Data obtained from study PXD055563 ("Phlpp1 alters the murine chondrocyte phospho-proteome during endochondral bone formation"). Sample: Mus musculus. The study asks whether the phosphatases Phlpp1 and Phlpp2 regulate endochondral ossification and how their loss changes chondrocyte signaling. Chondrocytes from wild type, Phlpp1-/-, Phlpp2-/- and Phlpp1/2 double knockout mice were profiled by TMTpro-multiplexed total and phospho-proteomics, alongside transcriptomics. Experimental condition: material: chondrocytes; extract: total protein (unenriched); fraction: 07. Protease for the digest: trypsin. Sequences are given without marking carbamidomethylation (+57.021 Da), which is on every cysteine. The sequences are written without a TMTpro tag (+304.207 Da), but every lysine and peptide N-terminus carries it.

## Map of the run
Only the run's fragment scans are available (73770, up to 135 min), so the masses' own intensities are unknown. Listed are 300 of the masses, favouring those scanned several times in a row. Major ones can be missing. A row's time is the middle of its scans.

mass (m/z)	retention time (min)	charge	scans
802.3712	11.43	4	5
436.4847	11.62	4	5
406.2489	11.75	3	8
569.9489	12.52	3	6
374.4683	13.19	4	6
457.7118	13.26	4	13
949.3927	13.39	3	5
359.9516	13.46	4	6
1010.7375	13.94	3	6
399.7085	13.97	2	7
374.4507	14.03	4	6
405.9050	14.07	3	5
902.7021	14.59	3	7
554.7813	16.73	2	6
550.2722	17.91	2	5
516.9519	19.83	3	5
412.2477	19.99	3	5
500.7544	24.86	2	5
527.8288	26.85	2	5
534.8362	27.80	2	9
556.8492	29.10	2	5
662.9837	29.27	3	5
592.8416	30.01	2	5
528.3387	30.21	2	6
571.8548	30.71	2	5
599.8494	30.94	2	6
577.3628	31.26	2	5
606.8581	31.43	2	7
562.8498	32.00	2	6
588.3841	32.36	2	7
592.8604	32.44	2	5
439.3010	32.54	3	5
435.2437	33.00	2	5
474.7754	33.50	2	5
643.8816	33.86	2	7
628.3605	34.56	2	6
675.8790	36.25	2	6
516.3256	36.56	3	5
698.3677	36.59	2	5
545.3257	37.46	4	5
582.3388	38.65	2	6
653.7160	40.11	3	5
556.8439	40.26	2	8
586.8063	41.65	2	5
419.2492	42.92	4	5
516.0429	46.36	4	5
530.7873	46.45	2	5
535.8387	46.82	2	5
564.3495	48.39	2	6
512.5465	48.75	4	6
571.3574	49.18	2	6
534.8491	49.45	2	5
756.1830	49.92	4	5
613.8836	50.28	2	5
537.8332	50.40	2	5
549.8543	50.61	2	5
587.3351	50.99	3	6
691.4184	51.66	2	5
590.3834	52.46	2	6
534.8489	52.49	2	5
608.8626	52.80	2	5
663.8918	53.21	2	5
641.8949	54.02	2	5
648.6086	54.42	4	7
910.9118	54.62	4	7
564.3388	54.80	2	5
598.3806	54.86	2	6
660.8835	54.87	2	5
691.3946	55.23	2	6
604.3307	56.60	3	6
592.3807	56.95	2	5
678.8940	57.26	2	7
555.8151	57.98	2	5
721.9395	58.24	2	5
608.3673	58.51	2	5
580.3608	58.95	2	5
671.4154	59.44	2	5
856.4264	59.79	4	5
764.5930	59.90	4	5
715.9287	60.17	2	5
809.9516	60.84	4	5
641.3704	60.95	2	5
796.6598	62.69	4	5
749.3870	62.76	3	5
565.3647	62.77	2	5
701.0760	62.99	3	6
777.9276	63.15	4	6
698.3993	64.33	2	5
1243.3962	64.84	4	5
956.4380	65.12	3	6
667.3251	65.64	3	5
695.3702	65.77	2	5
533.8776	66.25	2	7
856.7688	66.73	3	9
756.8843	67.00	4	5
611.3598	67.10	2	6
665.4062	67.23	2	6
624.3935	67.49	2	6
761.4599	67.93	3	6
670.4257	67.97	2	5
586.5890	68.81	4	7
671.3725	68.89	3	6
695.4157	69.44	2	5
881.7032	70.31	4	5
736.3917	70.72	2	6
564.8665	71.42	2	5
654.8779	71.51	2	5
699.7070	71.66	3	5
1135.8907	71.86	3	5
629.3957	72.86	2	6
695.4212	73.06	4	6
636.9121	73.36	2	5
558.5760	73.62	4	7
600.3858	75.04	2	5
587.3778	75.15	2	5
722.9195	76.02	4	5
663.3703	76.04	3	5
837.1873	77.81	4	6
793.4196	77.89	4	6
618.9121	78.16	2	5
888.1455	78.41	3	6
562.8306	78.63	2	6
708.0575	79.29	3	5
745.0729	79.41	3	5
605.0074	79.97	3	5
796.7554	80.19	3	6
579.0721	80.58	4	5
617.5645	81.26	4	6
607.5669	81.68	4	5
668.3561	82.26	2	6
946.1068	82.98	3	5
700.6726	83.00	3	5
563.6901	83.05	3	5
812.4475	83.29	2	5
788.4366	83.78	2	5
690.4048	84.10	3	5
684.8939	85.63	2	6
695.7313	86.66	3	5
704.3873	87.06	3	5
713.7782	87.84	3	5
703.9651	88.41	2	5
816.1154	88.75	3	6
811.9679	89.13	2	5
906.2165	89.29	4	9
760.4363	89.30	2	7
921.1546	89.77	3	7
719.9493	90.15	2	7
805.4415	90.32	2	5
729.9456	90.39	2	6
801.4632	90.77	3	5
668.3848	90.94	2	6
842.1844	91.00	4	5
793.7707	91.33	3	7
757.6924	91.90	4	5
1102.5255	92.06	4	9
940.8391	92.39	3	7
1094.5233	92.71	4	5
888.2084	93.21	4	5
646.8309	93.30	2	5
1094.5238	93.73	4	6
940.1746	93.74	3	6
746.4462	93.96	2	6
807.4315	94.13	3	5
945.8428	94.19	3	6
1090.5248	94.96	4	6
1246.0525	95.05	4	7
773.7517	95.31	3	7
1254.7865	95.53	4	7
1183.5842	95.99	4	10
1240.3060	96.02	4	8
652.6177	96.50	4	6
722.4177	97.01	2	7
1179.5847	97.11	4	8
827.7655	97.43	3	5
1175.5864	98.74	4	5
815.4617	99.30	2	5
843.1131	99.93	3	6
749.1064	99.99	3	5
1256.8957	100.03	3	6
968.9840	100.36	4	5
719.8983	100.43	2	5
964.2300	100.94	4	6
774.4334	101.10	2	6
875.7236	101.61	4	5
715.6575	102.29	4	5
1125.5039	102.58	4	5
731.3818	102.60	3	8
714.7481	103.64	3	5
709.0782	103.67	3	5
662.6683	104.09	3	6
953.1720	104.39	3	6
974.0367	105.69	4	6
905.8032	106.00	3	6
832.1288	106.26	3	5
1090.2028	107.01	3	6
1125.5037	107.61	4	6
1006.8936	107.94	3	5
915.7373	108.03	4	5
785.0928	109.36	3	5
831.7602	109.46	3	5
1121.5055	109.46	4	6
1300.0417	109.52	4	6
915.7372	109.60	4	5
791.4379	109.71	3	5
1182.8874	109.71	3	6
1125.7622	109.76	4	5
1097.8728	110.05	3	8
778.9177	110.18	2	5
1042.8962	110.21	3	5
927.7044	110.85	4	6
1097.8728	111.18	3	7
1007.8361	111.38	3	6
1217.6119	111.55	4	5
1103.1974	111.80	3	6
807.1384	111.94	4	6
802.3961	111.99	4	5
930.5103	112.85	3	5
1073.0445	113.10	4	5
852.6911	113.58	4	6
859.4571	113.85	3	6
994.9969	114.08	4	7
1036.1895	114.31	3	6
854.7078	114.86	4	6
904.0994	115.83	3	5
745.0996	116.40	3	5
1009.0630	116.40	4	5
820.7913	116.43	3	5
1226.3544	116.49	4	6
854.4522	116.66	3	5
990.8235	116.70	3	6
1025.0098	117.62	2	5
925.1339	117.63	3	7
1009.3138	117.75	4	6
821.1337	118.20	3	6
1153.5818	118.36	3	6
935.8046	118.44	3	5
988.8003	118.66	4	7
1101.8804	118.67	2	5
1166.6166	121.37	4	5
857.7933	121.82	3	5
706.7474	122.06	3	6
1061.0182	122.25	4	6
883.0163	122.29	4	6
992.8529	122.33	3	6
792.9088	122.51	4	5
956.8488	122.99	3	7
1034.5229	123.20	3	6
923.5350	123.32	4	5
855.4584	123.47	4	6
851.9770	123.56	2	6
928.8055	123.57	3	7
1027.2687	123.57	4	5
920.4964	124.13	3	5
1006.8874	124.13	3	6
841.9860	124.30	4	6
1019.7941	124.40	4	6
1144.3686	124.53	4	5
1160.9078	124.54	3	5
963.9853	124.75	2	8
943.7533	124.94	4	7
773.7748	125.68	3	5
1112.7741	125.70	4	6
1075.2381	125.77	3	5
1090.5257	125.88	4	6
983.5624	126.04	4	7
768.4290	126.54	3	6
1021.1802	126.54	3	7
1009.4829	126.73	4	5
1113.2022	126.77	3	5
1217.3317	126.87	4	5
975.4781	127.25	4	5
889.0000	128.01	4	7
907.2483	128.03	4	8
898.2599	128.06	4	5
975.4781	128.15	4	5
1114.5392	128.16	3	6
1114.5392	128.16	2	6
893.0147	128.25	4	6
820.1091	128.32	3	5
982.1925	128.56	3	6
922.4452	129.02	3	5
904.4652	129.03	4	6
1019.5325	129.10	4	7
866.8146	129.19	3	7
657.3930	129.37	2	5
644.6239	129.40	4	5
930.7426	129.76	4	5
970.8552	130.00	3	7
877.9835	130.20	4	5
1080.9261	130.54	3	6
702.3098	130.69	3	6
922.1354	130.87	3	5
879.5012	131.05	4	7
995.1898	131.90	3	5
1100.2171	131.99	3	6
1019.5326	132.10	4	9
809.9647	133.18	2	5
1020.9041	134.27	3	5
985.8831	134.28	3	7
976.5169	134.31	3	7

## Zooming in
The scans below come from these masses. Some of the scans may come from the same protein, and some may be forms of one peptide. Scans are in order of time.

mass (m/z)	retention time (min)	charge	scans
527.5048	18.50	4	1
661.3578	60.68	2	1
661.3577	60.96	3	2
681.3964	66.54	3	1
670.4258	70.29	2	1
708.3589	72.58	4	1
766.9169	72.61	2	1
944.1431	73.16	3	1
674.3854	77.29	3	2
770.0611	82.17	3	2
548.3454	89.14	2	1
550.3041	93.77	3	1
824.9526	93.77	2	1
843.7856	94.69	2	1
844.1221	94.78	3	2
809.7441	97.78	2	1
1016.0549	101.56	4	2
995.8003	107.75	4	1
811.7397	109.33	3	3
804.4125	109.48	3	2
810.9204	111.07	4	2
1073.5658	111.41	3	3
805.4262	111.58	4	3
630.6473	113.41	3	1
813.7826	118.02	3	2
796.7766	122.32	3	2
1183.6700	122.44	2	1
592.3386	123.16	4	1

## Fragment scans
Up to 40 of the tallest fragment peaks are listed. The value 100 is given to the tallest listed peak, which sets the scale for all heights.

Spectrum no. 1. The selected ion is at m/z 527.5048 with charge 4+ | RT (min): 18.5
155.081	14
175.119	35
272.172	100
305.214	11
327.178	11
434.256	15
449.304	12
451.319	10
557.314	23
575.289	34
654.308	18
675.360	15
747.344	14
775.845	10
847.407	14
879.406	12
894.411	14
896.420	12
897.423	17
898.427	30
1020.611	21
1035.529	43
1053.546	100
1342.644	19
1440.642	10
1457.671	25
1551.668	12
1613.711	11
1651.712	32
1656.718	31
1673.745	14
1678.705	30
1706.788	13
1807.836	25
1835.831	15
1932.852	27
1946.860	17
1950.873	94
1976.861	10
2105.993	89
Possible sequences:
1. ESEDREQEQDREPR - 0.99
Protein: Pre-mRNA-processing factor 40 homolog B (Prpf40b, Q80W14)
Identified fragments: 175.119 (y1+), 272.172 (y2+), 305.214 (tag ion), 434.256 (b1+), 557.314 (y4+), 654.308 (b8++), 747.344 (b4-H2O+), 775.845 (b10++), 1342.644 (y10+), 1440.642 (y11-NH3+), 1457.671 (y11+), 1656.718 (y13-NH3+), 1673.745 (y13+), 1706.788 (b11+), 1807.836 (a12+), 1835.831 (b12+)

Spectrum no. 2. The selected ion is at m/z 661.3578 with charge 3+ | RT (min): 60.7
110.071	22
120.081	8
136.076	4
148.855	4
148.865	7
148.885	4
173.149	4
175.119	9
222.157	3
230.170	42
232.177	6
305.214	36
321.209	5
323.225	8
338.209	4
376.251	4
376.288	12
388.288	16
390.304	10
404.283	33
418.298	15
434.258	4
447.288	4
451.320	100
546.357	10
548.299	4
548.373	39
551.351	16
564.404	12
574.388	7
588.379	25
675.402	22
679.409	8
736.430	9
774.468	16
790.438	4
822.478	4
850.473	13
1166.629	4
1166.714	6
Possible sequences:
1. VFQGNLDNN(+0.98)SHK - 0.98
Protein: Lactadherin (Mfge8, P21956)
Identified fragments: 110.071 (immonium H), 120.081 (immonium F), 305.214 (tag ion), 338.209 (y3++), 376.288 (a1+), 404.283 (b1+), 451.320 (y1+), 551.351 (b2+), 588.379 (y2+), 679.409 (b3+), 736.430 (b4+), 790.438 (y4+), 822.478 (a5+), 850.473 (b5+)

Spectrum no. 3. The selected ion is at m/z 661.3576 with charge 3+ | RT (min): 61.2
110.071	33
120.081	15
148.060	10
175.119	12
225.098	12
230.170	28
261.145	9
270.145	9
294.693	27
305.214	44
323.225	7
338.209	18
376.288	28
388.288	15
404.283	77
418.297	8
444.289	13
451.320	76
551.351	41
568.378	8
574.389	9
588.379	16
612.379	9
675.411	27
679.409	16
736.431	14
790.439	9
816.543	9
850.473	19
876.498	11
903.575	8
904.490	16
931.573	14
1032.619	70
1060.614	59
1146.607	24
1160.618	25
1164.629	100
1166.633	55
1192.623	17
Same precursor as scan 2. The peaks in common include scan 2's b2+, b3+, b4+, b5+, y1+, y2+, y3++ and y4+.
Possible sequences:
1. VFQGNLDNN(+0.98)SHK - 0.98
Protein: Lactadherin (Mfge8, P21956)
Identified fragments: 110.071 (immonium H), 120.081 (immonium F), 225.098 (int(SH)), 294.693 (y2++), 305.214 (tag ion), 338.209 (y3++), 376.288 (a1+), 404.283 (b1+), 451.320 (y1+), 551.351 (b2+), 588.379 (y2+), 675.411 (y3+), 679.409 (b3+), 736.431 (b4+), 790.439 (y4+), 850.473 (b5+), 1164.629 (a8+), 1192.623 (b8+)

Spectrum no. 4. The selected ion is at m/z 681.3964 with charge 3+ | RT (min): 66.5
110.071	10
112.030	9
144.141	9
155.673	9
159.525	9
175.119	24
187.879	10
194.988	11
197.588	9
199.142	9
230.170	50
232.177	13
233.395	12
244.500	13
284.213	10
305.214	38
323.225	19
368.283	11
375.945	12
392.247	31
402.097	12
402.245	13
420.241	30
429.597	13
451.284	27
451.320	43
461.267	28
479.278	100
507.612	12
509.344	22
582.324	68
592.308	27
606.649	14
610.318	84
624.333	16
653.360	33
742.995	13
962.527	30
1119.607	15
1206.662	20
Possible sequences: unassigned

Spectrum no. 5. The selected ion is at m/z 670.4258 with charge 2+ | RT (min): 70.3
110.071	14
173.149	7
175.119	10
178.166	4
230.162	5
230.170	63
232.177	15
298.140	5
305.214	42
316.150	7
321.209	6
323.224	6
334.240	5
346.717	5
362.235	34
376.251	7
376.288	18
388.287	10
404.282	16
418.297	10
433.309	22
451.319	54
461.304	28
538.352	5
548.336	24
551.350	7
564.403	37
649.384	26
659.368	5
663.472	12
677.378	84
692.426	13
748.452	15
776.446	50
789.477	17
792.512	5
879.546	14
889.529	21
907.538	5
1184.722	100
Possible sequences:
1. GVSEVLK - 0.65
2. GVSEVIK - 0.35
These differ only by I and L, which have the same mass.
Protein: DNA ligase 1 (Lig1, P37913) (or a close relative)
Identified fragments (best match): 298.140 (int(VSE-H2O)), 305.214 (tag ion), 316.150 (int(VSE)), 334.240 (a1+), 362.235 (b1+), 433.309 (a2+), 451.319 (y1+), 461.304 (b2+), 548.336 (b3+), 564.403 (y2+), 649.384 (a4+), 659.368 (b4-H2O+), 663.472 (y3+), 677.378 (b4+), 748.452 (a5+), 776.446 (b5+), 792.512 (y4+), 879.546 (y5+), 889.529 (b6+)

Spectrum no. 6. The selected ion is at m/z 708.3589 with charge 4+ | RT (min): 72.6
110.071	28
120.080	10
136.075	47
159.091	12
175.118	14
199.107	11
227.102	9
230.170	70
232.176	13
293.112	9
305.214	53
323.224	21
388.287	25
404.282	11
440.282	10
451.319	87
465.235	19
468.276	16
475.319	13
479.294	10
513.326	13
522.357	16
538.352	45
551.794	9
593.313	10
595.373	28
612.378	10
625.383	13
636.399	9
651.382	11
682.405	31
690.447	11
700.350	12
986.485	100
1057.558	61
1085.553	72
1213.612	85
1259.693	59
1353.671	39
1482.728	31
Possible sequences:
1. VAHSDDGVQWTVYEEQGSSK - 0.99
Protein: Lactadherin (Mfge8, P21956)
Identified fragments: 110.071 (immonium H), 136.075 (immonium Y), 159.091 (immonium W), 293.112 (int(YE)), 305.214 (tag ion), 404.282 (b1+), 451.319 (y1+), 465.235 (b6++), 475.319 (b2+), 538.352 (y2+), 612.378 (b3+), 625.383 (y3+), 682.405 (y4+), 700.350 (b10++), 986.485 (b7+), 1057.558 (a8+), 1085.553 (b8+), 1213.612 (b9+), 1482.728 (b11-H2O+)

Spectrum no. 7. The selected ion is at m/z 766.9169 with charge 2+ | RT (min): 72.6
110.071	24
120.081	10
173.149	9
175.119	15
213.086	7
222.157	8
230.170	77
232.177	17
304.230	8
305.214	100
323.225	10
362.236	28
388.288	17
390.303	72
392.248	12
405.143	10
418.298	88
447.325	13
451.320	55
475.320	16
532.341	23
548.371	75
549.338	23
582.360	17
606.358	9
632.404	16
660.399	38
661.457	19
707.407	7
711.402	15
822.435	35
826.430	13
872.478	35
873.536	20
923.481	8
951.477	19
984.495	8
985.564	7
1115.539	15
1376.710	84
Possible sequences:
1. IMGTDEMK - 0.99
Protein: Annexin A8 (Anxa8, O35640)
Identified fragments: 305.214 (tag ion), 390.303 (a1+), 405.143 (int(MGTD)), 418.298 (b1+), 451.320 (y1+), 549.338 (b2+), 582.360 (y2+), 606.358 (b3+), 707.407 (b4+), 711.402 (y3+), 822.435 (b5+), 826.430 (y4+), 923.481 (a6+), 951.477 (b6+), 984.495 (y6+), 1115.539 (y7+)

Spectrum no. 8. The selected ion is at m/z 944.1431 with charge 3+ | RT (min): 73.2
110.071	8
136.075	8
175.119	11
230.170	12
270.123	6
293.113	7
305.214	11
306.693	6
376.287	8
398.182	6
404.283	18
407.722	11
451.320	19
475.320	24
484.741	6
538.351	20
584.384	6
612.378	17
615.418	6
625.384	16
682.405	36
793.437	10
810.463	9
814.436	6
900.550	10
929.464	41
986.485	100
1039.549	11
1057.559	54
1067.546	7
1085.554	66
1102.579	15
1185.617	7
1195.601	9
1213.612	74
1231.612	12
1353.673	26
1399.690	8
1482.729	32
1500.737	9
Same neutral mass as scan 6, in a different charge state. Recurring here: that scan's b3+, b7+, b8+, b9+, y1+, y2+, y3+ and y4+.
Possible sequences:
1. VAHSDDGVQWTVYEEQGSSK - 0.99
Protein: Lactadherin (Mfge8, P21956)
Identified fragments: 110.071 (immonium H), 136.075 (immonium Y), 293.113 (int(YE)), 305.214 (tag ion), 306.693 (b3++), 376.287 (a1+), 404.283 (b1+), 407.722 (b5++), 451.320 (y1+), 475.320 (b2+), 484.741 (b7-H2O++), 538.351 (y2+), 584.384 (a3+), 612.378 (b3+), 625.384 (y3+), 682.405 (y4+), 793.437 (y5-NH3+), 810.463 (y5+), 814.436 (b5+), 929.464 (b6+), 986.485 (b7+), 1057.559 (a8+), 1067.546 (b8-H2O+), 1085.554 (b8+), 1185.617 (a9+), 1195.601 (b9-H2O+), 1213.612 (b9+), 1231.612 (y8+), 1399.690 (b10+), 1482.729 (b11-H2O+), 1500.737 (b11+)

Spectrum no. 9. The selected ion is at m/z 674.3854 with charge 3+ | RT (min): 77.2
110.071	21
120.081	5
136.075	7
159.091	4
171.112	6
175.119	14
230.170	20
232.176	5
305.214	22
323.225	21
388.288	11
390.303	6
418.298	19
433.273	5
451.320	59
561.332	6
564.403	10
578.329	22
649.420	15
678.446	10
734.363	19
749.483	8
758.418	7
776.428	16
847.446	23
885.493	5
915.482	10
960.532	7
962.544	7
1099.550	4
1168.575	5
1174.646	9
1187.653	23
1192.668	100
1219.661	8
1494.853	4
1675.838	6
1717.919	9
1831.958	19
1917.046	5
Possible sequences:
1. EGDQLIVPSEPTK - 0.99
Protein: DNA ligase 1 (Lig1, P37913)
Identified fragments: 305.214 (tag ion), 451.320 (y1+), 649.420 (y3+), 734.363 (b4+), 847.446 (b5+), 960.532 (b6+), 962.544 (y6+)

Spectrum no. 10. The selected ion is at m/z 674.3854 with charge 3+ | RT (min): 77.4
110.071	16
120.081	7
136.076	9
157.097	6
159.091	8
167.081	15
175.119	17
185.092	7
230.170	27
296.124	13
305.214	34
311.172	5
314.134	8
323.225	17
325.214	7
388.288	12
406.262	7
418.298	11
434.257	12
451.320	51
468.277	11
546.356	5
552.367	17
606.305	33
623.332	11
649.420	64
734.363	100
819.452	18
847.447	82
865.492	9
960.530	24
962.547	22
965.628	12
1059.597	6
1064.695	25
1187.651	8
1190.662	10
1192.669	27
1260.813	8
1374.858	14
The same precursor as scan 9 and at about the same time. Shared peaks include that scan's b4+, b5+, b6+, y1+, y3+ and y6+.
Possible sequences:
1. EGDQLIVPSEPTK - 0.99
Protein: DNA ligase 1 (Lig1, P37913)
Identified fragments: 157.097 (int(PS-CO)), 167.081 (int(PS-H2O)), 185.092 (int(PS)), 296.124 (int(PSE-H2O)), 305.214 (tag ion), 314.134 (int(PSE)), 325.214 (y3++), 406.262 (a1+), 434.257 (b1+), 451.320 (y1+), 552.367 (y2+), 606.305 (b3+), 649.420 (y3+), 734.363 (b4+), 819.452 (a5+), 847.447 (b5+), 865.492 (y5+), 960.530 (b6+), 962.547 (y6+), 1059.597 (b7+)

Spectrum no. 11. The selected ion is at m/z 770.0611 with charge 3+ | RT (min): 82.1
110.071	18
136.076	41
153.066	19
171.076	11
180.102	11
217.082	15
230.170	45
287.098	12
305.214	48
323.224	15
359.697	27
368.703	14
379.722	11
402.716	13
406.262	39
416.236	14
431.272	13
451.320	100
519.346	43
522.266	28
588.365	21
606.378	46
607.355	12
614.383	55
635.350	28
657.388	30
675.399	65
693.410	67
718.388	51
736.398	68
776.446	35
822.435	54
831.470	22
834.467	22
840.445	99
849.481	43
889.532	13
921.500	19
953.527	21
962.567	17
Possible sequences:
1. TLSSM(+15.99)IM(+15.99)ADTSGYYK - 0.99
Protein: Annexin A8 (Anxa8, O35640)
Identified fragments: 136.076 (immonium Y), 217.082 (int(DT)), 305.214 (tag ion), 406.262 (b1+), 451.320 (y1+), 519.346 (b2+), 588.365 (b3-H2O+), 606.378 (b3+), 614.383 (y2+), 675.399 (b4-H2O+), 693.410 (b4+), 776.446 (b5-CH4SO+), 822.435 (b5-H2O+), 834.467 (y4+), 840.445 (b5+), 889.532 (b6-CH4SO+), 921.500 (y5+), 953.527 (b6+)

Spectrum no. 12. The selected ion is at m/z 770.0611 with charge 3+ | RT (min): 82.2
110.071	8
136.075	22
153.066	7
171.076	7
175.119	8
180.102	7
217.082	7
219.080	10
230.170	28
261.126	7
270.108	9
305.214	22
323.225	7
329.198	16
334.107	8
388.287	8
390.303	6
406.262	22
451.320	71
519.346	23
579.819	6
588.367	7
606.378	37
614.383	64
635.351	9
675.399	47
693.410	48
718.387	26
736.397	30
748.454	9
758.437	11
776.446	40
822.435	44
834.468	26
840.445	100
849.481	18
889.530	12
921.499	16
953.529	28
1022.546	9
The same precursor as scan 11 and at about the same time. Recurring here: that scan's b3+, b4+, b5+, b6+, y1+, y2+, y4+ and y5+.
Possible sequences:
1. TLSSM(+15.99)IM(+15.99)ADTSGYYK - 0.99
Protein: Annexin A8 (Anxa8, O35640)
Identified fragments: 136.075 (immonium Y), 217.082 (int(DT)), 219.080 (int(M(+15.99)A)), 261.126 (int(M(+15.99)I)), 305.214 (tag ion), 334.107 (int(M(+15.99)AD)), 406.262 (b1+), 451.320 (y1+), 519.346 (b2+), 588.367 (b3-H2O+), 606.378 (b3+), 614.383 (y2+), 675.399 (b4-H2O+), 693.410 (b4+), 776.446 (b5-CH4SO+), 822.435 (b5-H2O+), 834.468 (y4+), 840.445 (b5+), 889.530 (b6-CH4SO+), 921.499 (y5+), 953.529 (b6+), 1022.546 (y6+)

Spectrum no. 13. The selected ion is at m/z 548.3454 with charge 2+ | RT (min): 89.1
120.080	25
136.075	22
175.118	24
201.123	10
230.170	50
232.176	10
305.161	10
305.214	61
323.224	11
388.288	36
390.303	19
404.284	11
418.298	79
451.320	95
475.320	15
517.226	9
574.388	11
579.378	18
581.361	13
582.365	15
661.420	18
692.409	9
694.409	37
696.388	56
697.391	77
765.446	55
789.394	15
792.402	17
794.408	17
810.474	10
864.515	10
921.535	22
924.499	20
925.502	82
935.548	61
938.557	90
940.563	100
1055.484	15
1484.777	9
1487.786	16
Possible sequences:
1. VAVSLFR - 0.90
Protein: Splicing factor, arginine/serine-rich 19 (Scaf1, Q5U4C3)
Identified fragments: 120.080 (immonium F), 175.118 (y1+), 305.161 (y2-NH3+), 305.214 (tag ion), 404.284 (b1+), 475.320 (b2+), 574.388 (b3+), 661.420 (b4+), 692.409 (y6+)

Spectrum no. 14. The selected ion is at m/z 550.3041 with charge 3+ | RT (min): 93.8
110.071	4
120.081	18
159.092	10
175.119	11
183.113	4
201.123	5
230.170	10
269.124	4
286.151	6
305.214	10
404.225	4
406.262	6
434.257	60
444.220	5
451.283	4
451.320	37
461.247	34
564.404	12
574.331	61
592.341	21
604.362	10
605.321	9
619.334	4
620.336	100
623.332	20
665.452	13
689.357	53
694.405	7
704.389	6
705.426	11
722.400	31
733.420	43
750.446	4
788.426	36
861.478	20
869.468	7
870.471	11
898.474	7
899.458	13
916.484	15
Possible sequences:
1. EWLQVDLGTQR - 0.99
Protein: Lactadherin (Mfge8, P21956)
Identified fragments: 159.092 (immonium W), 175.119 (y1+), 286.151 (y2-NH3+), 305.214 (tag ion), 404.225 (y3+), 406.262 (a1+), 434.257 (b1+), 444.220 (y4-NH3+), 461.247 (y4+), 574.331 (y5+), 592.341 (a2+), 620.336 (b2+), 689.357 (y6+), 705.426 (a3+), 733.420 (b3+), 788.426 (y7+), 861.478 (b4+), 898.474 (y8-H2O+), 899.458 (y8-NH3+), 916.484 (y8+)
Probably co-isolated: SSGSVFITLK (3+), giving 451.320 (y1+), 564.404 (y2+), 623.332 (b4+), 665.452 (y3+), 722.400 (b5+), 869.468 (b6+)

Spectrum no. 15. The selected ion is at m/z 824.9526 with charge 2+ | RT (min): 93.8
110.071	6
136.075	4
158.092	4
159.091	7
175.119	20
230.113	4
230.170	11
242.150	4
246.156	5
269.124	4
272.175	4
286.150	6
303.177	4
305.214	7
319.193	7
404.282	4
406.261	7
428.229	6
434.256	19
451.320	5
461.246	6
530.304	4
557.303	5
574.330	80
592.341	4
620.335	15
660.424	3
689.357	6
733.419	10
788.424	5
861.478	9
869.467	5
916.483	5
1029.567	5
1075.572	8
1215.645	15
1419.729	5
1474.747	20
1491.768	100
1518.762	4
The same neutral mass as scan 14, at another charge and at about the same time. The peaks in common include that scan's b3+, b4+, y1+, y4+, y5+, y6+, y7+ and y8+.
Possible sequences:
1. EWLQVDLGTQR - 0.99
Protein: Lactadherin (Mfge8, P21956)
Identified fragments: 158.092 (y1-NH3+), 159.091 (immonium W), 175.119 (y1+), 230.113 (int(TQ)), 242.150 (int(LQ)), 286.150 (y2-NH3+), 303.177 (y2+), 305.214 (tag ion), 406.261 (a1+), 428.229 (int(WLQ)), 434.256 (b1+), 461.246 (y4+), 557.303 (y5-NH3+), 574.330 (y5+), 592.341 (a2+), 620.335 (b2+), 689.357 (y6+), 733.419 (b3+), 788.424 (y7+), 861.478 (b4+), 916.483 (y8+), 1029.567 (y9+), 1075.572 (b6+), 1215.645 (y10+)

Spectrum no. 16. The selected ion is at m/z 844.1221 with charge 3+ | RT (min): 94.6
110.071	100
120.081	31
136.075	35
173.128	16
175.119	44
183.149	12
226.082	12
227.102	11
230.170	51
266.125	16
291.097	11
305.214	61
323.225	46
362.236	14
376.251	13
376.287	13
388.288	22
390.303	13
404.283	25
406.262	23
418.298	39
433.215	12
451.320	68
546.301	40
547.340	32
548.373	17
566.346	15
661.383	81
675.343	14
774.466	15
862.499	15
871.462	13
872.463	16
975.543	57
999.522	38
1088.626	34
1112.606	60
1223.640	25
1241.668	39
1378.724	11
Possible sequences:
1. IENISNLHQLQM(+15.99)LELGSNR with an M+1 precursor - 0.85
2. IENISNLH(+15.99)QLQMLELGSNR with an M+1 precursor - 0.15
Positional isomers that this scan does not fully resolve.
Protein: Protein phosphatase 1 regulatory subunit 7 (Ppp1r7, Q3UM45)
Identified fragments (best match): 110.071 (immonium H), 175.119 (y1+), 266.125 (int(HQ)), 305.214 (tag ion), 390.303 (a1+), 418.298 (b1+), 433.215 (y4+), 546.301 (y5+), 547.340 (b2+), 661.383 (b3+), 675.343 (y6+), 774.466 (b4+), 871.462 (b12++), 975.543 (b6+), 999.522 (y9-CH4SO+), 1088.626 (b7+), 1112.606 (y10-CH4SO+)

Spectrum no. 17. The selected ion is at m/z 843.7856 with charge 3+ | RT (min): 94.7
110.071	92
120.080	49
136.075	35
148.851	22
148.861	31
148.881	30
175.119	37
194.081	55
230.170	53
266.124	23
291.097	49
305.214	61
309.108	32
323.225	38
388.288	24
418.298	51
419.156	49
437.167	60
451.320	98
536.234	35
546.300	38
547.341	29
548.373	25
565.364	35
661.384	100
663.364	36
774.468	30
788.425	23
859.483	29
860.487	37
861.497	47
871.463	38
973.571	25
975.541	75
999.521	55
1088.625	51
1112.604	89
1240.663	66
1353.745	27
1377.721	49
Possible sequences:
1. IENISNLHQLQM(+15.99)LELGSNR - 0.99
Protein: Protein phosphatase 1 regulatory subunit 7 (Ppp1r7, Q3UM45)
Identified fragments: 110.071 (immonium H), 175.119 (y1+), 305.214 (tag ion), 418.298 (b1+), 546.300 (y5+), 547.341 (b2+), 661.384 (b3+), 774.468 (b4+), 788.425 (y7+), 861.497 (b5+), 871.463 (b12++), 975.541 (b6+), 999.521 (y9-CH4SO+), 1088.625 (b7+), 1112.604 (y10-CH4SO+), 1240.663 (y11-CH4SO+), 1353.745 (b9+), 1377.721 (y12-CH4SO+)

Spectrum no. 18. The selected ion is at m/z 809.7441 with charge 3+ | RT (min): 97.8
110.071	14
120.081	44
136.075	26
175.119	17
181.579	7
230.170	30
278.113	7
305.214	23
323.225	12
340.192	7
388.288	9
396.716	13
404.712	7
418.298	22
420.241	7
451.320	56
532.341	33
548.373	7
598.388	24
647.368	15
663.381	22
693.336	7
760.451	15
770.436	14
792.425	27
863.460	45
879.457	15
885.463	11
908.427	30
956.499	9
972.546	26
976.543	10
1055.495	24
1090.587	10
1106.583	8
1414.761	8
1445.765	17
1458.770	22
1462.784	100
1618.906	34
Possible sequences:
1. LNMEAINYM(+15.99)AADGDFK - 0.99
Protein: Galectin-1 (Lgals1, P16045)
Identified fragments: 120.081 (immonium F), 136.075 (immonium Y), 278.113 (int(NY)), 305.214 (tag ion), 418.298 (b1+), 451.320 (y1+), 532.341 (b2+), 598.388 (y2+), 663.381 (b3+), 770.436 (y4+), 792.425 (b4+), 863.460 (b5+), 885.463 (y5+), 956.499 (y6+), 976.543 (b6+), 1090.587 (b7+)

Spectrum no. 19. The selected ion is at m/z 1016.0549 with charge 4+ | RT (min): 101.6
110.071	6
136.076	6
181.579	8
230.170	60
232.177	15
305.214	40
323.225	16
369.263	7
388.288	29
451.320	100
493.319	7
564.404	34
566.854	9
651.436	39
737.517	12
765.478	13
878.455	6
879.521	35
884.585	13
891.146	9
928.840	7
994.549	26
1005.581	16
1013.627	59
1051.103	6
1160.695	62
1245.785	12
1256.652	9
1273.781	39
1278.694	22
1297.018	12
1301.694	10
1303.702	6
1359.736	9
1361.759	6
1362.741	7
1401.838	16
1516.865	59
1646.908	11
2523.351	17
Possible sequences:
1. KFEFIQDESGGDKEFLGNLDNNSLK - 0.99
Protein: Lactadherin (Mfge8, P21956)
Identified fragments: 305.214 (tag ion), 369.263 (b1++), 451.320 (y1+), 564.404 (y2+), 651.436 (y3+), 737.517 (b1+), 765.478 (y4+), 879.521 (y5+), 884.585 (b2+), 994.549 (y6+), 1013.627 (b3+), 1160.695 (b4+), 1245.785 (a5+), 1273.781 (b5+), 1278.694 (y9+), 1401.838 (b6+), 1516.865 (b7+), 2523.351 (b14+)

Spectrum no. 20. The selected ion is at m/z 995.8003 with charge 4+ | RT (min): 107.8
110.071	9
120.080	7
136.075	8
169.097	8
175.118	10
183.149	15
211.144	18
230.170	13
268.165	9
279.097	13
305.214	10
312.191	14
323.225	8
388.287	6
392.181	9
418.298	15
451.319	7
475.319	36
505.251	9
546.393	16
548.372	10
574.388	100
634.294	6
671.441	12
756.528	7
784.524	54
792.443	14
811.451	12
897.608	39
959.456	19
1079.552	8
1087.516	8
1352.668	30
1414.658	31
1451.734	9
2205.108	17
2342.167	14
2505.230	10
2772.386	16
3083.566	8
Possible sequences:
1. LGVPLLPLTPAVYHGATEKPTEQPVEESGWR - 0.99
Protein: Malonate--CoA ligase ACSF3, mitochondrial (Acsf3, Q3URE1)
Identified fragments: 110.071 (immonium H), 136.075 (immonium Y), 169.097 (int(PA)), 175.118 (y1+), 183.149 (int(PL-CO)), 211.144 (int(PL)), 268.165 (int(PAV)), 305.214 (tag ion), 312.191 (int(PLT)), 418.298 (b1+), 475.319 (b2+), 505.251 (y4+), 546.393 (a3+), 574.388 (b3+), 634.294 (y5+), 671.441 (b4+), 756.528 (a5+), 784.524 (b5+), 897.608 (b6+), 959.456 (y8+), 1087.516 (y9+), 1414.658 (y12+), 2205.108 (y17+), 2342.167 (y18+), 2505.230 (y19+), 2772.386 (y22+), 3083.566 (y25+)

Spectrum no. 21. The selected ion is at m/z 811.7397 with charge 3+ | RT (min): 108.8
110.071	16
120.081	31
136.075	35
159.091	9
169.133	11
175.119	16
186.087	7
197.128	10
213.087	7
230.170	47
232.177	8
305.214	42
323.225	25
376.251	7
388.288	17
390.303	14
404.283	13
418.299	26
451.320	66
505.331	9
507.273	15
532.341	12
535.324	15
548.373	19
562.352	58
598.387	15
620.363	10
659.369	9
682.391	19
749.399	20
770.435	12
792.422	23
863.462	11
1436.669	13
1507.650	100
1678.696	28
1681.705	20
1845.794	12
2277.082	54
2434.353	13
Possible sequences:
1. LNMEAINYMAADGDFK, carrying a sodium ion in place of a proton (+21.982 Da) at an undetermined site - 0.40
2. other - 0.60
Protein: Galectin-1 (Lgals1, P16045), if the peptide is right
Identified fragments: 120.081 (immonium F), 136.075 (immonium Y), 305.214 (tag ion), 390.303 (a1+), 418.299 (b1+), 451.320 (y1+), 532.341 (b2+), 598.387 (y2+), 792.422 (b4+), 863.462 (b5+)

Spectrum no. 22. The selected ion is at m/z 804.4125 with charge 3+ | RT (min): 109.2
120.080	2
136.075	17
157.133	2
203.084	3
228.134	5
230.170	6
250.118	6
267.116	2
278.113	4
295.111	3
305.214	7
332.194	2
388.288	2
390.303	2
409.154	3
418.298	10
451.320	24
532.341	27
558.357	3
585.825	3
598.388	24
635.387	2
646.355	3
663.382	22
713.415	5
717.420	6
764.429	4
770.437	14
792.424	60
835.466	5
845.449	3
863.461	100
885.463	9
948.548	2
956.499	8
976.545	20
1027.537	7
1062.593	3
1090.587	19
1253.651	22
Relative to scan 18, the neutral mass is about 15.99 Da lighter. Recurring here: that scan's b5+, b6+, b7+, y1+, y2+, y4+, y5+ and y6+.
Possible sequences:
1. LNMEAINYMAADGDFK - 0.99
Protein: Galectin-1 (Lgals1, P16045)
Identified fragments: 120.080 (immonium F), 136.075 (immonium Y), 203.084 (int(MA)), 228.134 (int(IN)), 250.118 (int(NY-CO)), 267.116 (int(YM-CO)), 278.113 (int(NY)), 295.111 (int(YM)), 305.214 (tag ion), 390.303 (a1+), 409.154 (int(NYM)), 418.298 (b1+), 451.320 (y1+), 532.341 (b2+), 598.388 (y2+), 635.387 (a3+), 646.355 (b3-NH3+), 663.382 (b3+), 713.415 (y3+), 764.429 (a4+), 770.437 (y4+), 792.424 (b4+), 835.466 (a5+), 845.449 (b5-H2O+), 863.461 (b5+), 885.463 (y5+), 948.548 (a6+), 956.499 (y6+), 976.545 (b6+), 1027.537 (y7+), 1062.593 (a7+), 1090.587 (b7+), 1253.651 (b8+)

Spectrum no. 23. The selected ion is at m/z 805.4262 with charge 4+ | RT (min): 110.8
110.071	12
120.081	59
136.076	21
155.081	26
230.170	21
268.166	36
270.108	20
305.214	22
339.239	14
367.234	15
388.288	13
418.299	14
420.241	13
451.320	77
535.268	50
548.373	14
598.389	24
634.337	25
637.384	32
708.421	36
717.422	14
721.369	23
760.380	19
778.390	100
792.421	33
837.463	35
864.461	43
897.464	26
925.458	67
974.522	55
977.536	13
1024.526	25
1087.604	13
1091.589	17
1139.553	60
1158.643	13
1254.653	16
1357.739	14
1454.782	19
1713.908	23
Possible sequences:
1. DDVSGFVDPGLVLQDAQALHEAGEK - 0.99
Protein: Annexin A8 (Anxa8, O35640)
Identified fragments: 110.071 (immonium H), 120.081 (immonium F), 155.081 (int(PG)), 268.166 (int(PGL)), 270.108 (int(DPG)), 305.214 (tag ion), 367.234 (int(PGLV)), 420.241 (b1+), 451.320 (y1+), 535.268 (b2+), 634.337 (b3+), 637.384 (y3+), 708.421 (y4+), 721.369 (b4+), 760.380 (b5-H2O+), 778.390 (b5+), 837.463 (y5+), 897.464 (a6+), 925.458 (b6+), 974.522 (y6+), 1024.526 (b7+), 1087.604 (y7+), 1139.553 (b8+), 1158.643 (y8+), 1357.739 (y10+), 1713.908 (y13+)

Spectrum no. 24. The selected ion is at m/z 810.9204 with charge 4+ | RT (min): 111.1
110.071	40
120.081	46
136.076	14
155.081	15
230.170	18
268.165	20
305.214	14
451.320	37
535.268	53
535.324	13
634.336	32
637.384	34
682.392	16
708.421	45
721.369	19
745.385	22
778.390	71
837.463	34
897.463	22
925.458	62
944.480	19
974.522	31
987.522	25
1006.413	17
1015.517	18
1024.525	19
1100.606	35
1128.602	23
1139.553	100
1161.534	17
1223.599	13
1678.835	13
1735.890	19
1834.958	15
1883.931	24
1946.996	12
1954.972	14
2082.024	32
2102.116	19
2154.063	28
Relative to scan 23, the neutral mass is about 21.98 Da heavier. The peaks in common include scan 23's b6+, b7+, b8+, y1+, y3+, y4+, y5+ and y6+. Moved by the same mass: scan 23's y13+ to 1735.890.
Possible sequences:
1. DDVSGFVDPGLVLQDAQALHEAGEK, carrying a sodium ion in place of a proton (+21.982 Da) at an undetermined site - 0.90
Protein: Annexin A8 (Anxa8, O35640)
Identified fragments: 110.071 (immonium H), 120.081 (immonium F), 155.081 (int(PG)), 268.165 (int(PGL)), 305.214 (tag ion), 451.320 (y1+), 535.268 (b2+), 634.336 (b3+), 637.384 (y3+), 708.421 (y4+), 721.369 (b4+), 778.390 (b5+), 837.463 (y5+), 897.463 (a6+), 925.458 (b6+), 974.522 (y6+), 1024.525 (b7+), 1139.553 (b8+), 1735.890 (y13+), 1834.958 (y14+), 1883.931 (b15+), 1954.972 (b16+), 2102.116 (y17+), 2154.063 (b18+)

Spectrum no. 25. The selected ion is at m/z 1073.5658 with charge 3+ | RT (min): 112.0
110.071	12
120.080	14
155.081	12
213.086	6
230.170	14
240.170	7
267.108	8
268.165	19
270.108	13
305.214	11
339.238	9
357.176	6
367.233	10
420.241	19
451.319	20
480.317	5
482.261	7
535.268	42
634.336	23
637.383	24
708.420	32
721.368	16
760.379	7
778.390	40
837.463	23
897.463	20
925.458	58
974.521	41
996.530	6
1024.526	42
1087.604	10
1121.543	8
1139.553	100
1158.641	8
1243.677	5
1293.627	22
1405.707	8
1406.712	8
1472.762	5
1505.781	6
The same neutral mass as scan 23, at another charge. Shared peaks include scan 23's b8+, y1+, y3+, y4+, y5+, y6+, y7+ and y8+.
Possible sequences:
1. DDVSGFVDPGLVLQDAQALHEAGEK - 0.99
Protein: Annexin A8 (Anxa8, O35640)
Identified fragments: 110.071 (immonium H), 120.080 (immonium F), 155.081 (int(PG)), 213.086 (int(DP)), 267.108 (int(HE)), 268.165 (int(PGL)), 270.108 (int(DPG)), 305.214 (tag ion), 357.176 (int(LQD)), 367.233 (int(PGLV)), 420.241 (b1+), 451.319 (y1+), 480.317 (int(PGLVL)), 535.268 (b2+), 634.336 (b3+), 637.383 (y3+), 708.420 (y4+), 721.368 (b4+), 760.379 (b5-H2O+), 778.390 (b5+), 837.463 (y5+), 897.463 (a6+), 925.458 (b6+), 974.521 (y6+), 996.530 (a7+), 1024.526 (b7+), 1087.604 (y7+), 1121.543 (b8-H2O+), 1139.553 (b8+), 1158.641 (y8+), 1293.627 (b10+), 1406.712 (b11+), 1472.762 (y11+), 1505.781 (b12+)

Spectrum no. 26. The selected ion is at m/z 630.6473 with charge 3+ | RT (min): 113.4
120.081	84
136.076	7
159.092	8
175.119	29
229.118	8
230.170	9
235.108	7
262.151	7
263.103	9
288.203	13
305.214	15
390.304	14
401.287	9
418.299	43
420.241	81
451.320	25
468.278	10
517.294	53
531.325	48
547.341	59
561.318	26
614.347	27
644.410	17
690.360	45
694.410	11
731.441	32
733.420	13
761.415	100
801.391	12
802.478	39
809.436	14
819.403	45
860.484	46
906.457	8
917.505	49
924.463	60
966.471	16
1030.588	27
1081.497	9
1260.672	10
Possible sequences:
1. IEFDDFEECLLR - 0.99
Protein: NADH dehydrogenase [ubiquinone] iron-sulfur protein 5 (Ndufs5, Q99LY9)
Identified fragments: 120.081 (immonium F), 175.119 (y1+), 235.108 (int(FD-CO)), 263.103 (int(FD)), 288.203 (y2+), 305.214 (tag ion), 390.304 (a1+), 401.287 (y3+), 418.299 (b1+), 547.341 (b2+), 561.318 (y4+), 690.360 (y5+), 694.410 (b3+), 801.391 (y6-H2O+), 809.436 (b4+), 819.403 (y6+), 906.457 (b5-H2O+), 924.463 (b5+), 966.471 (y7+), 1081.497 (y8+)

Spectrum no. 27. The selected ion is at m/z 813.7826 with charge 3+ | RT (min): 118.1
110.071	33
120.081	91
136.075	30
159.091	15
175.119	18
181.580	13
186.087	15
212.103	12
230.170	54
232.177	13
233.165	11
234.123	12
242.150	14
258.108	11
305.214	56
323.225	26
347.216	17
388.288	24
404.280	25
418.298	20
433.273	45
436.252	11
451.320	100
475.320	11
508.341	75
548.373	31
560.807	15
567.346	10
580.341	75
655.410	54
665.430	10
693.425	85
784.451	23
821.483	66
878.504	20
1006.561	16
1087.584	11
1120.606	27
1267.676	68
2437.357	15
Possible sequences:
1. QFLQGQNFFLQEFGK - 0.99
Protein: Alpha-mannosidase 2C1 (Man2c1, Q91W89)
Identified fragments: 120.081 (immonium F), 186.087 (int(QG)), 242.150 (int(LQ)), 258.108 (int(QE)), 305.214 (tag ion), 433.273 (b1+), 451.320 (y1+), 508.341 (y2+), 580.341 (b2+), 655.410 (y3+), 665.430 (a3+), 693.425 (b3+), 784.451 (y4+), 821.483 (b4+), 878.504 (b5+), 1006.561 (b6+), 1120.606 (b7+), 1267.676 (b8+)

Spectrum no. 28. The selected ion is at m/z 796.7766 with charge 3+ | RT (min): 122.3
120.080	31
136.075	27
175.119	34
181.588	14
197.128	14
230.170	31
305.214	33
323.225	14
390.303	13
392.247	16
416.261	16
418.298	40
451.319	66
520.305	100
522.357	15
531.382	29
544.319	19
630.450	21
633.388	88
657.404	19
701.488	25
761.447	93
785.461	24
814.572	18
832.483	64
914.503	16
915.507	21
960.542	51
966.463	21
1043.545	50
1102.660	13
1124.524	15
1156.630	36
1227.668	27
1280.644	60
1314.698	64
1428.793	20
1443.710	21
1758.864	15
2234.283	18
Possible sequences:
1. LIVALMYPPYSYEAK plus a sodium ion in place of a proton (+21.982 Da), site not determined - 0.90
Protein: Annexin A8 (Anxa8, O35640)
Identified fragments: 136.075 (immonium Y), 305.214 (tag ion), 390.303 (a1+), 418.298 (b1+), 451.319 (y1+), 522.357 (y2+), 531.382 (b2+), 630.450 (b3+), 701.488 (b4+), 814.572 (b5+), 1280.644 (y8+), 1443.710 (y9+), 1758.864 (y12+)

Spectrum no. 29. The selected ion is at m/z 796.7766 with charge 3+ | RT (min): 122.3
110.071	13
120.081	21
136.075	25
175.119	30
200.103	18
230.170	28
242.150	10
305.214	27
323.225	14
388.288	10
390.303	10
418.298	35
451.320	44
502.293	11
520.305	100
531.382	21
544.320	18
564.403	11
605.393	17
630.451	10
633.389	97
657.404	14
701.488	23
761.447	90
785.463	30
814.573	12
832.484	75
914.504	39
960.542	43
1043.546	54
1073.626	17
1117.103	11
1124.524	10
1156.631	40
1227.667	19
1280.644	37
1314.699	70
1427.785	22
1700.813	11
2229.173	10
Same precursor as scan 28 and at about the same time. Shared peaks include scan 28's b1+, b2+, b3+, b4+, b5+, y1+ and y8+.
Possible sequences:
1. LIVALMYPPYSYEAK, carrying a sodium ion in place of a proton (+21.982 Da) at an undetermined site - 0.90
Protein: Annexin A8 (Anxa8, O35640)
Identified fragments: 136.075 (immonium Y), 305.214 (tag ion), 390.303 (a1+), 418.298 (b1+), 451.320 (y1+), 531.382 (b2+), 630.451 (b3+), 701.488 (b4+), 814.573 (b5+), 1280.644 (y8+)

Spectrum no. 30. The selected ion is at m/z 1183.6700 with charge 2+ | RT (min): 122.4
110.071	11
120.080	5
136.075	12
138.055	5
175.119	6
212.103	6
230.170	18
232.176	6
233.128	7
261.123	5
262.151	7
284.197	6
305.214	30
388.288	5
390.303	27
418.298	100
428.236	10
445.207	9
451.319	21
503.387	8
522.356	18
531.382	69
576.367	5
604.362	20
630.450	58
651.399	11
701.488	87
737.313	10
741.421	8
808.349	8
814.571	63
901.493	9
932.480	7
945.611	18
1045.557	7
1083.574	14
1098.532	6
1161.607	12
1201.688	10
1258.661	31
Against scan 28, this peptide measures about 21.98 Da lighter. Recurring here: scan 28's b1+, b2+, b3+, b4+, b5+, y1+ and y2+. Moved by the same mass: scan 28's y8+ to 1258.661.
Possible sequences:
1. LIVALMYPPYSYEAK - 0.99
Protein: Annexin A8 (Anxa8, O35640)
Identified fragments: 136.075 (immonium Y), 233.128 (int(YP-CO)), 261.123 (int(YP)), 284.197 (int(IVA)), 305.214 (tag ion), 390.303 (a1+), 418.298 (b1+), 445.207 (int(PPYS)), 451.319 (y1+), 503.387 (a2+), 522.356 (y2+), 531.382 (b2+), 630.450 (b3+), 651.399 (y3+), 701.488 (b4+), 737.313 (int(PPYSYE)), 814.571 (b5+), 901.493 (y5+), 945.611 (b6+), 1161.607 (y7+), 1258.661 (y8+)

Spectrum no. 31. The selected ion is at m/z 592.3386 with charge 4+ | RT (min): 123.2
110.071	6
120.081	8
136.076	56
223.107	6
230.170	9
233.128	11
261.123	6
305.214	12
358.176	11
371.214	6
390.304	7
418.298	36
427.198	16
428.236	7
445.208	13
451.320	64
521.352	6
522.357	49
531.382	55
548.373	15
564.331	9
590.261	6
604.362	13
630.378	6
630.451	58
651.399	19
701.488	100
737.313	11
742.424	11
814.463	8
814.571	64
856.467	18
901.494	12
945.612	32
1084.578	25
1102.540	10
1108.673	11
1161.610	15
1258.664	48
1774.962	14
The same neutral mass as scan 30, at another charge. Recurring here: that scan's b5+, b6+, y1+, y2+, y3+, y5+, y7+ and y8+.
Possible sequences:
1. LIVALMYPPYSYEAK - 0.99
Protein: Annexin A8 (Anxa8, O35640)
Identified fragments: 136.076 (immonium Y), 233.128 (int(YP-CO)), 261.123 (int(YP)), 305.214 (tag ion), 358.176 (int(YPP)), 390.304 (a1+), 418.298 (b1+), 445.208 (int(PPYS)), 451.320 (y1+), 522.357 (y2+), 531.382 (b2+), 630.451 (b3+), 651.399 (y3+), 701.488 (b4+), 737.313 (int(PPYSYE)), 814.463 (y4+), 814.571 (b5+), 901.494 (y5+), 945.612 (b6+), 1108.673 (b7+), 1161.610 (y7+), 1258.664 (y8+)

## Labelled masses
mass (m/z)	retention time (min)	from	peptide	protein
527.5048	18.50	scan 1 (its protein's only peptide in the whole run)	ESEDREQEQDREPR	Prpf40b (rests on one peptide)
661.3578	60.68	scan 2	VFQGNLDNN(+0.98)SHK	Mfge8
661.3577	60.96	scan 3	VFQGNLDNN(+0.98)SHK	Mfge8
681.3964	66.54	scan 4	no label	-
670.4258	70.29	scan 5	GVSEVLK (I or L uncertain)	Lig1 (or a close relative)
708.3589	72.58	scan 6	VAHSDDGVQWTVYEEQGSSK	Mfge8
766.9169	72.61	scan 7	IMGTDEMK	Anxa8
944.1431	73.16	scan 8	VAHSDDGVQWTVYEEQGSSK	Mfge8
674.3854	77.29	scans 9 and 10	EGDQLIVPSEPTK	Lig1
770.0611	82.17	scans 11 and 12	TLSSM(+15.99)IM(+15.99)ADTSGYYK	Anxa8
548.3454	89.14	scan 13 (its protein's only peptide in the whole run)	VAVSLFR	Scaf1 (rests on one peptide)
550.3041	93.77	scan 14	EWLQVDLGTQR	Mfge8
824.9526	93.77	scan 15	EWLQVDLGTQR	Mfge8
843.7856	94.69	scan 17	IENISNLHQLQM(+15.99)LELGSNR	Ppp1r7
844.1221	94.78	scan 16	IENISNLHQLQM(+15.99)LELGSNR with an M+1 precursor (site uncertain)	Ppp1r7
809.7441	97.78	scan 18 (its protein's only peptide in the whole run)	LNMEAINYM(+15.99)AADGDFK	Lgals1 (rests on one peptide)
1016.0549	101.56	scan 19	KFEFIQDESGGDKEFLGNLDNNSLK	Mfge8
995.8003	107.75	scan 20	LGVPLLPLTPAVYHGATEKPTEQPVEESGWR	Acsf3
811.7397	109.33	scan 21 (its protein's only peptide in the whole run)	LNMEAINYMAADGDFK with a sodium ion in place of a proton (+21.982 Da) (unlocalised) (only a guess)	Lgals1, if the peptide is right (rests on one peptide)
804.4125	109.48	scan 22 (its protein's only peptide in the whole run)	LNMEAINYMAADGDFK	Lgals1 (rests on one peptide)
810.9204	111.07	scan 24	DDVSGFVDPGLVLQDAQALHEAGEK and a sodium ion in place of a proton (+21.982 Da), position not fixed by the fragments	Anxa8
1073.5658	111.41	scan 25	DDVSGFVDPGLVLQDAQALHEAGEK	Anxa8
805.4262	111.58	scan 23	DDVSGFVDPGLVLQDAQALHEAGEK	Anxa8
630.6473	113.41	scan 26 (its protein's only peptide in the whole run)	IEFDDFEECLLR	Ndufs5 (rests on one peptide)
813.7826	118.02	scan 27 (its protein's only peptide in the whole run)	QFLQGQNFFLQEFGK	Man2c1 (rests on one peptide)
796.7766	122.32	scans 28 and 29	LIVALMYPPYSYEAK, carrying a sodium ion in place of a proton (+21.982 Da) at an undetermined site	Anxa8
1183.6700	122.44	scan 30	LIVALMYPPYSYEAK	Anxa8
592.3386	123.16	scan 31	LIVALMYPPYSYEAK	Anxa8

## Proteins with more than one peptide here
- Scans 2, 3, 6, 8, 14, 15 and 19: 4 peptides of Lactadherin (Mfge8, P21956). These scans cover residues 246-270, 365-375 and 399-430 of its 463 residues.
- Scans 5, 9 and 10: 2 peptides of DNA ligase 1 (Lig1, P37913). These scans cover residues 175-187 and 548-554 of its 916 residues. 1 of the peptides could also come from a close relative.
- Scans 7, 11, 12, 23, 24, 25, 28, 29, 30 and 31: 4 peptides of Annexin A8 (Anxa8, O35640). These scans cover residues 86-100, 168-200 and 302-316 of its 327 residues.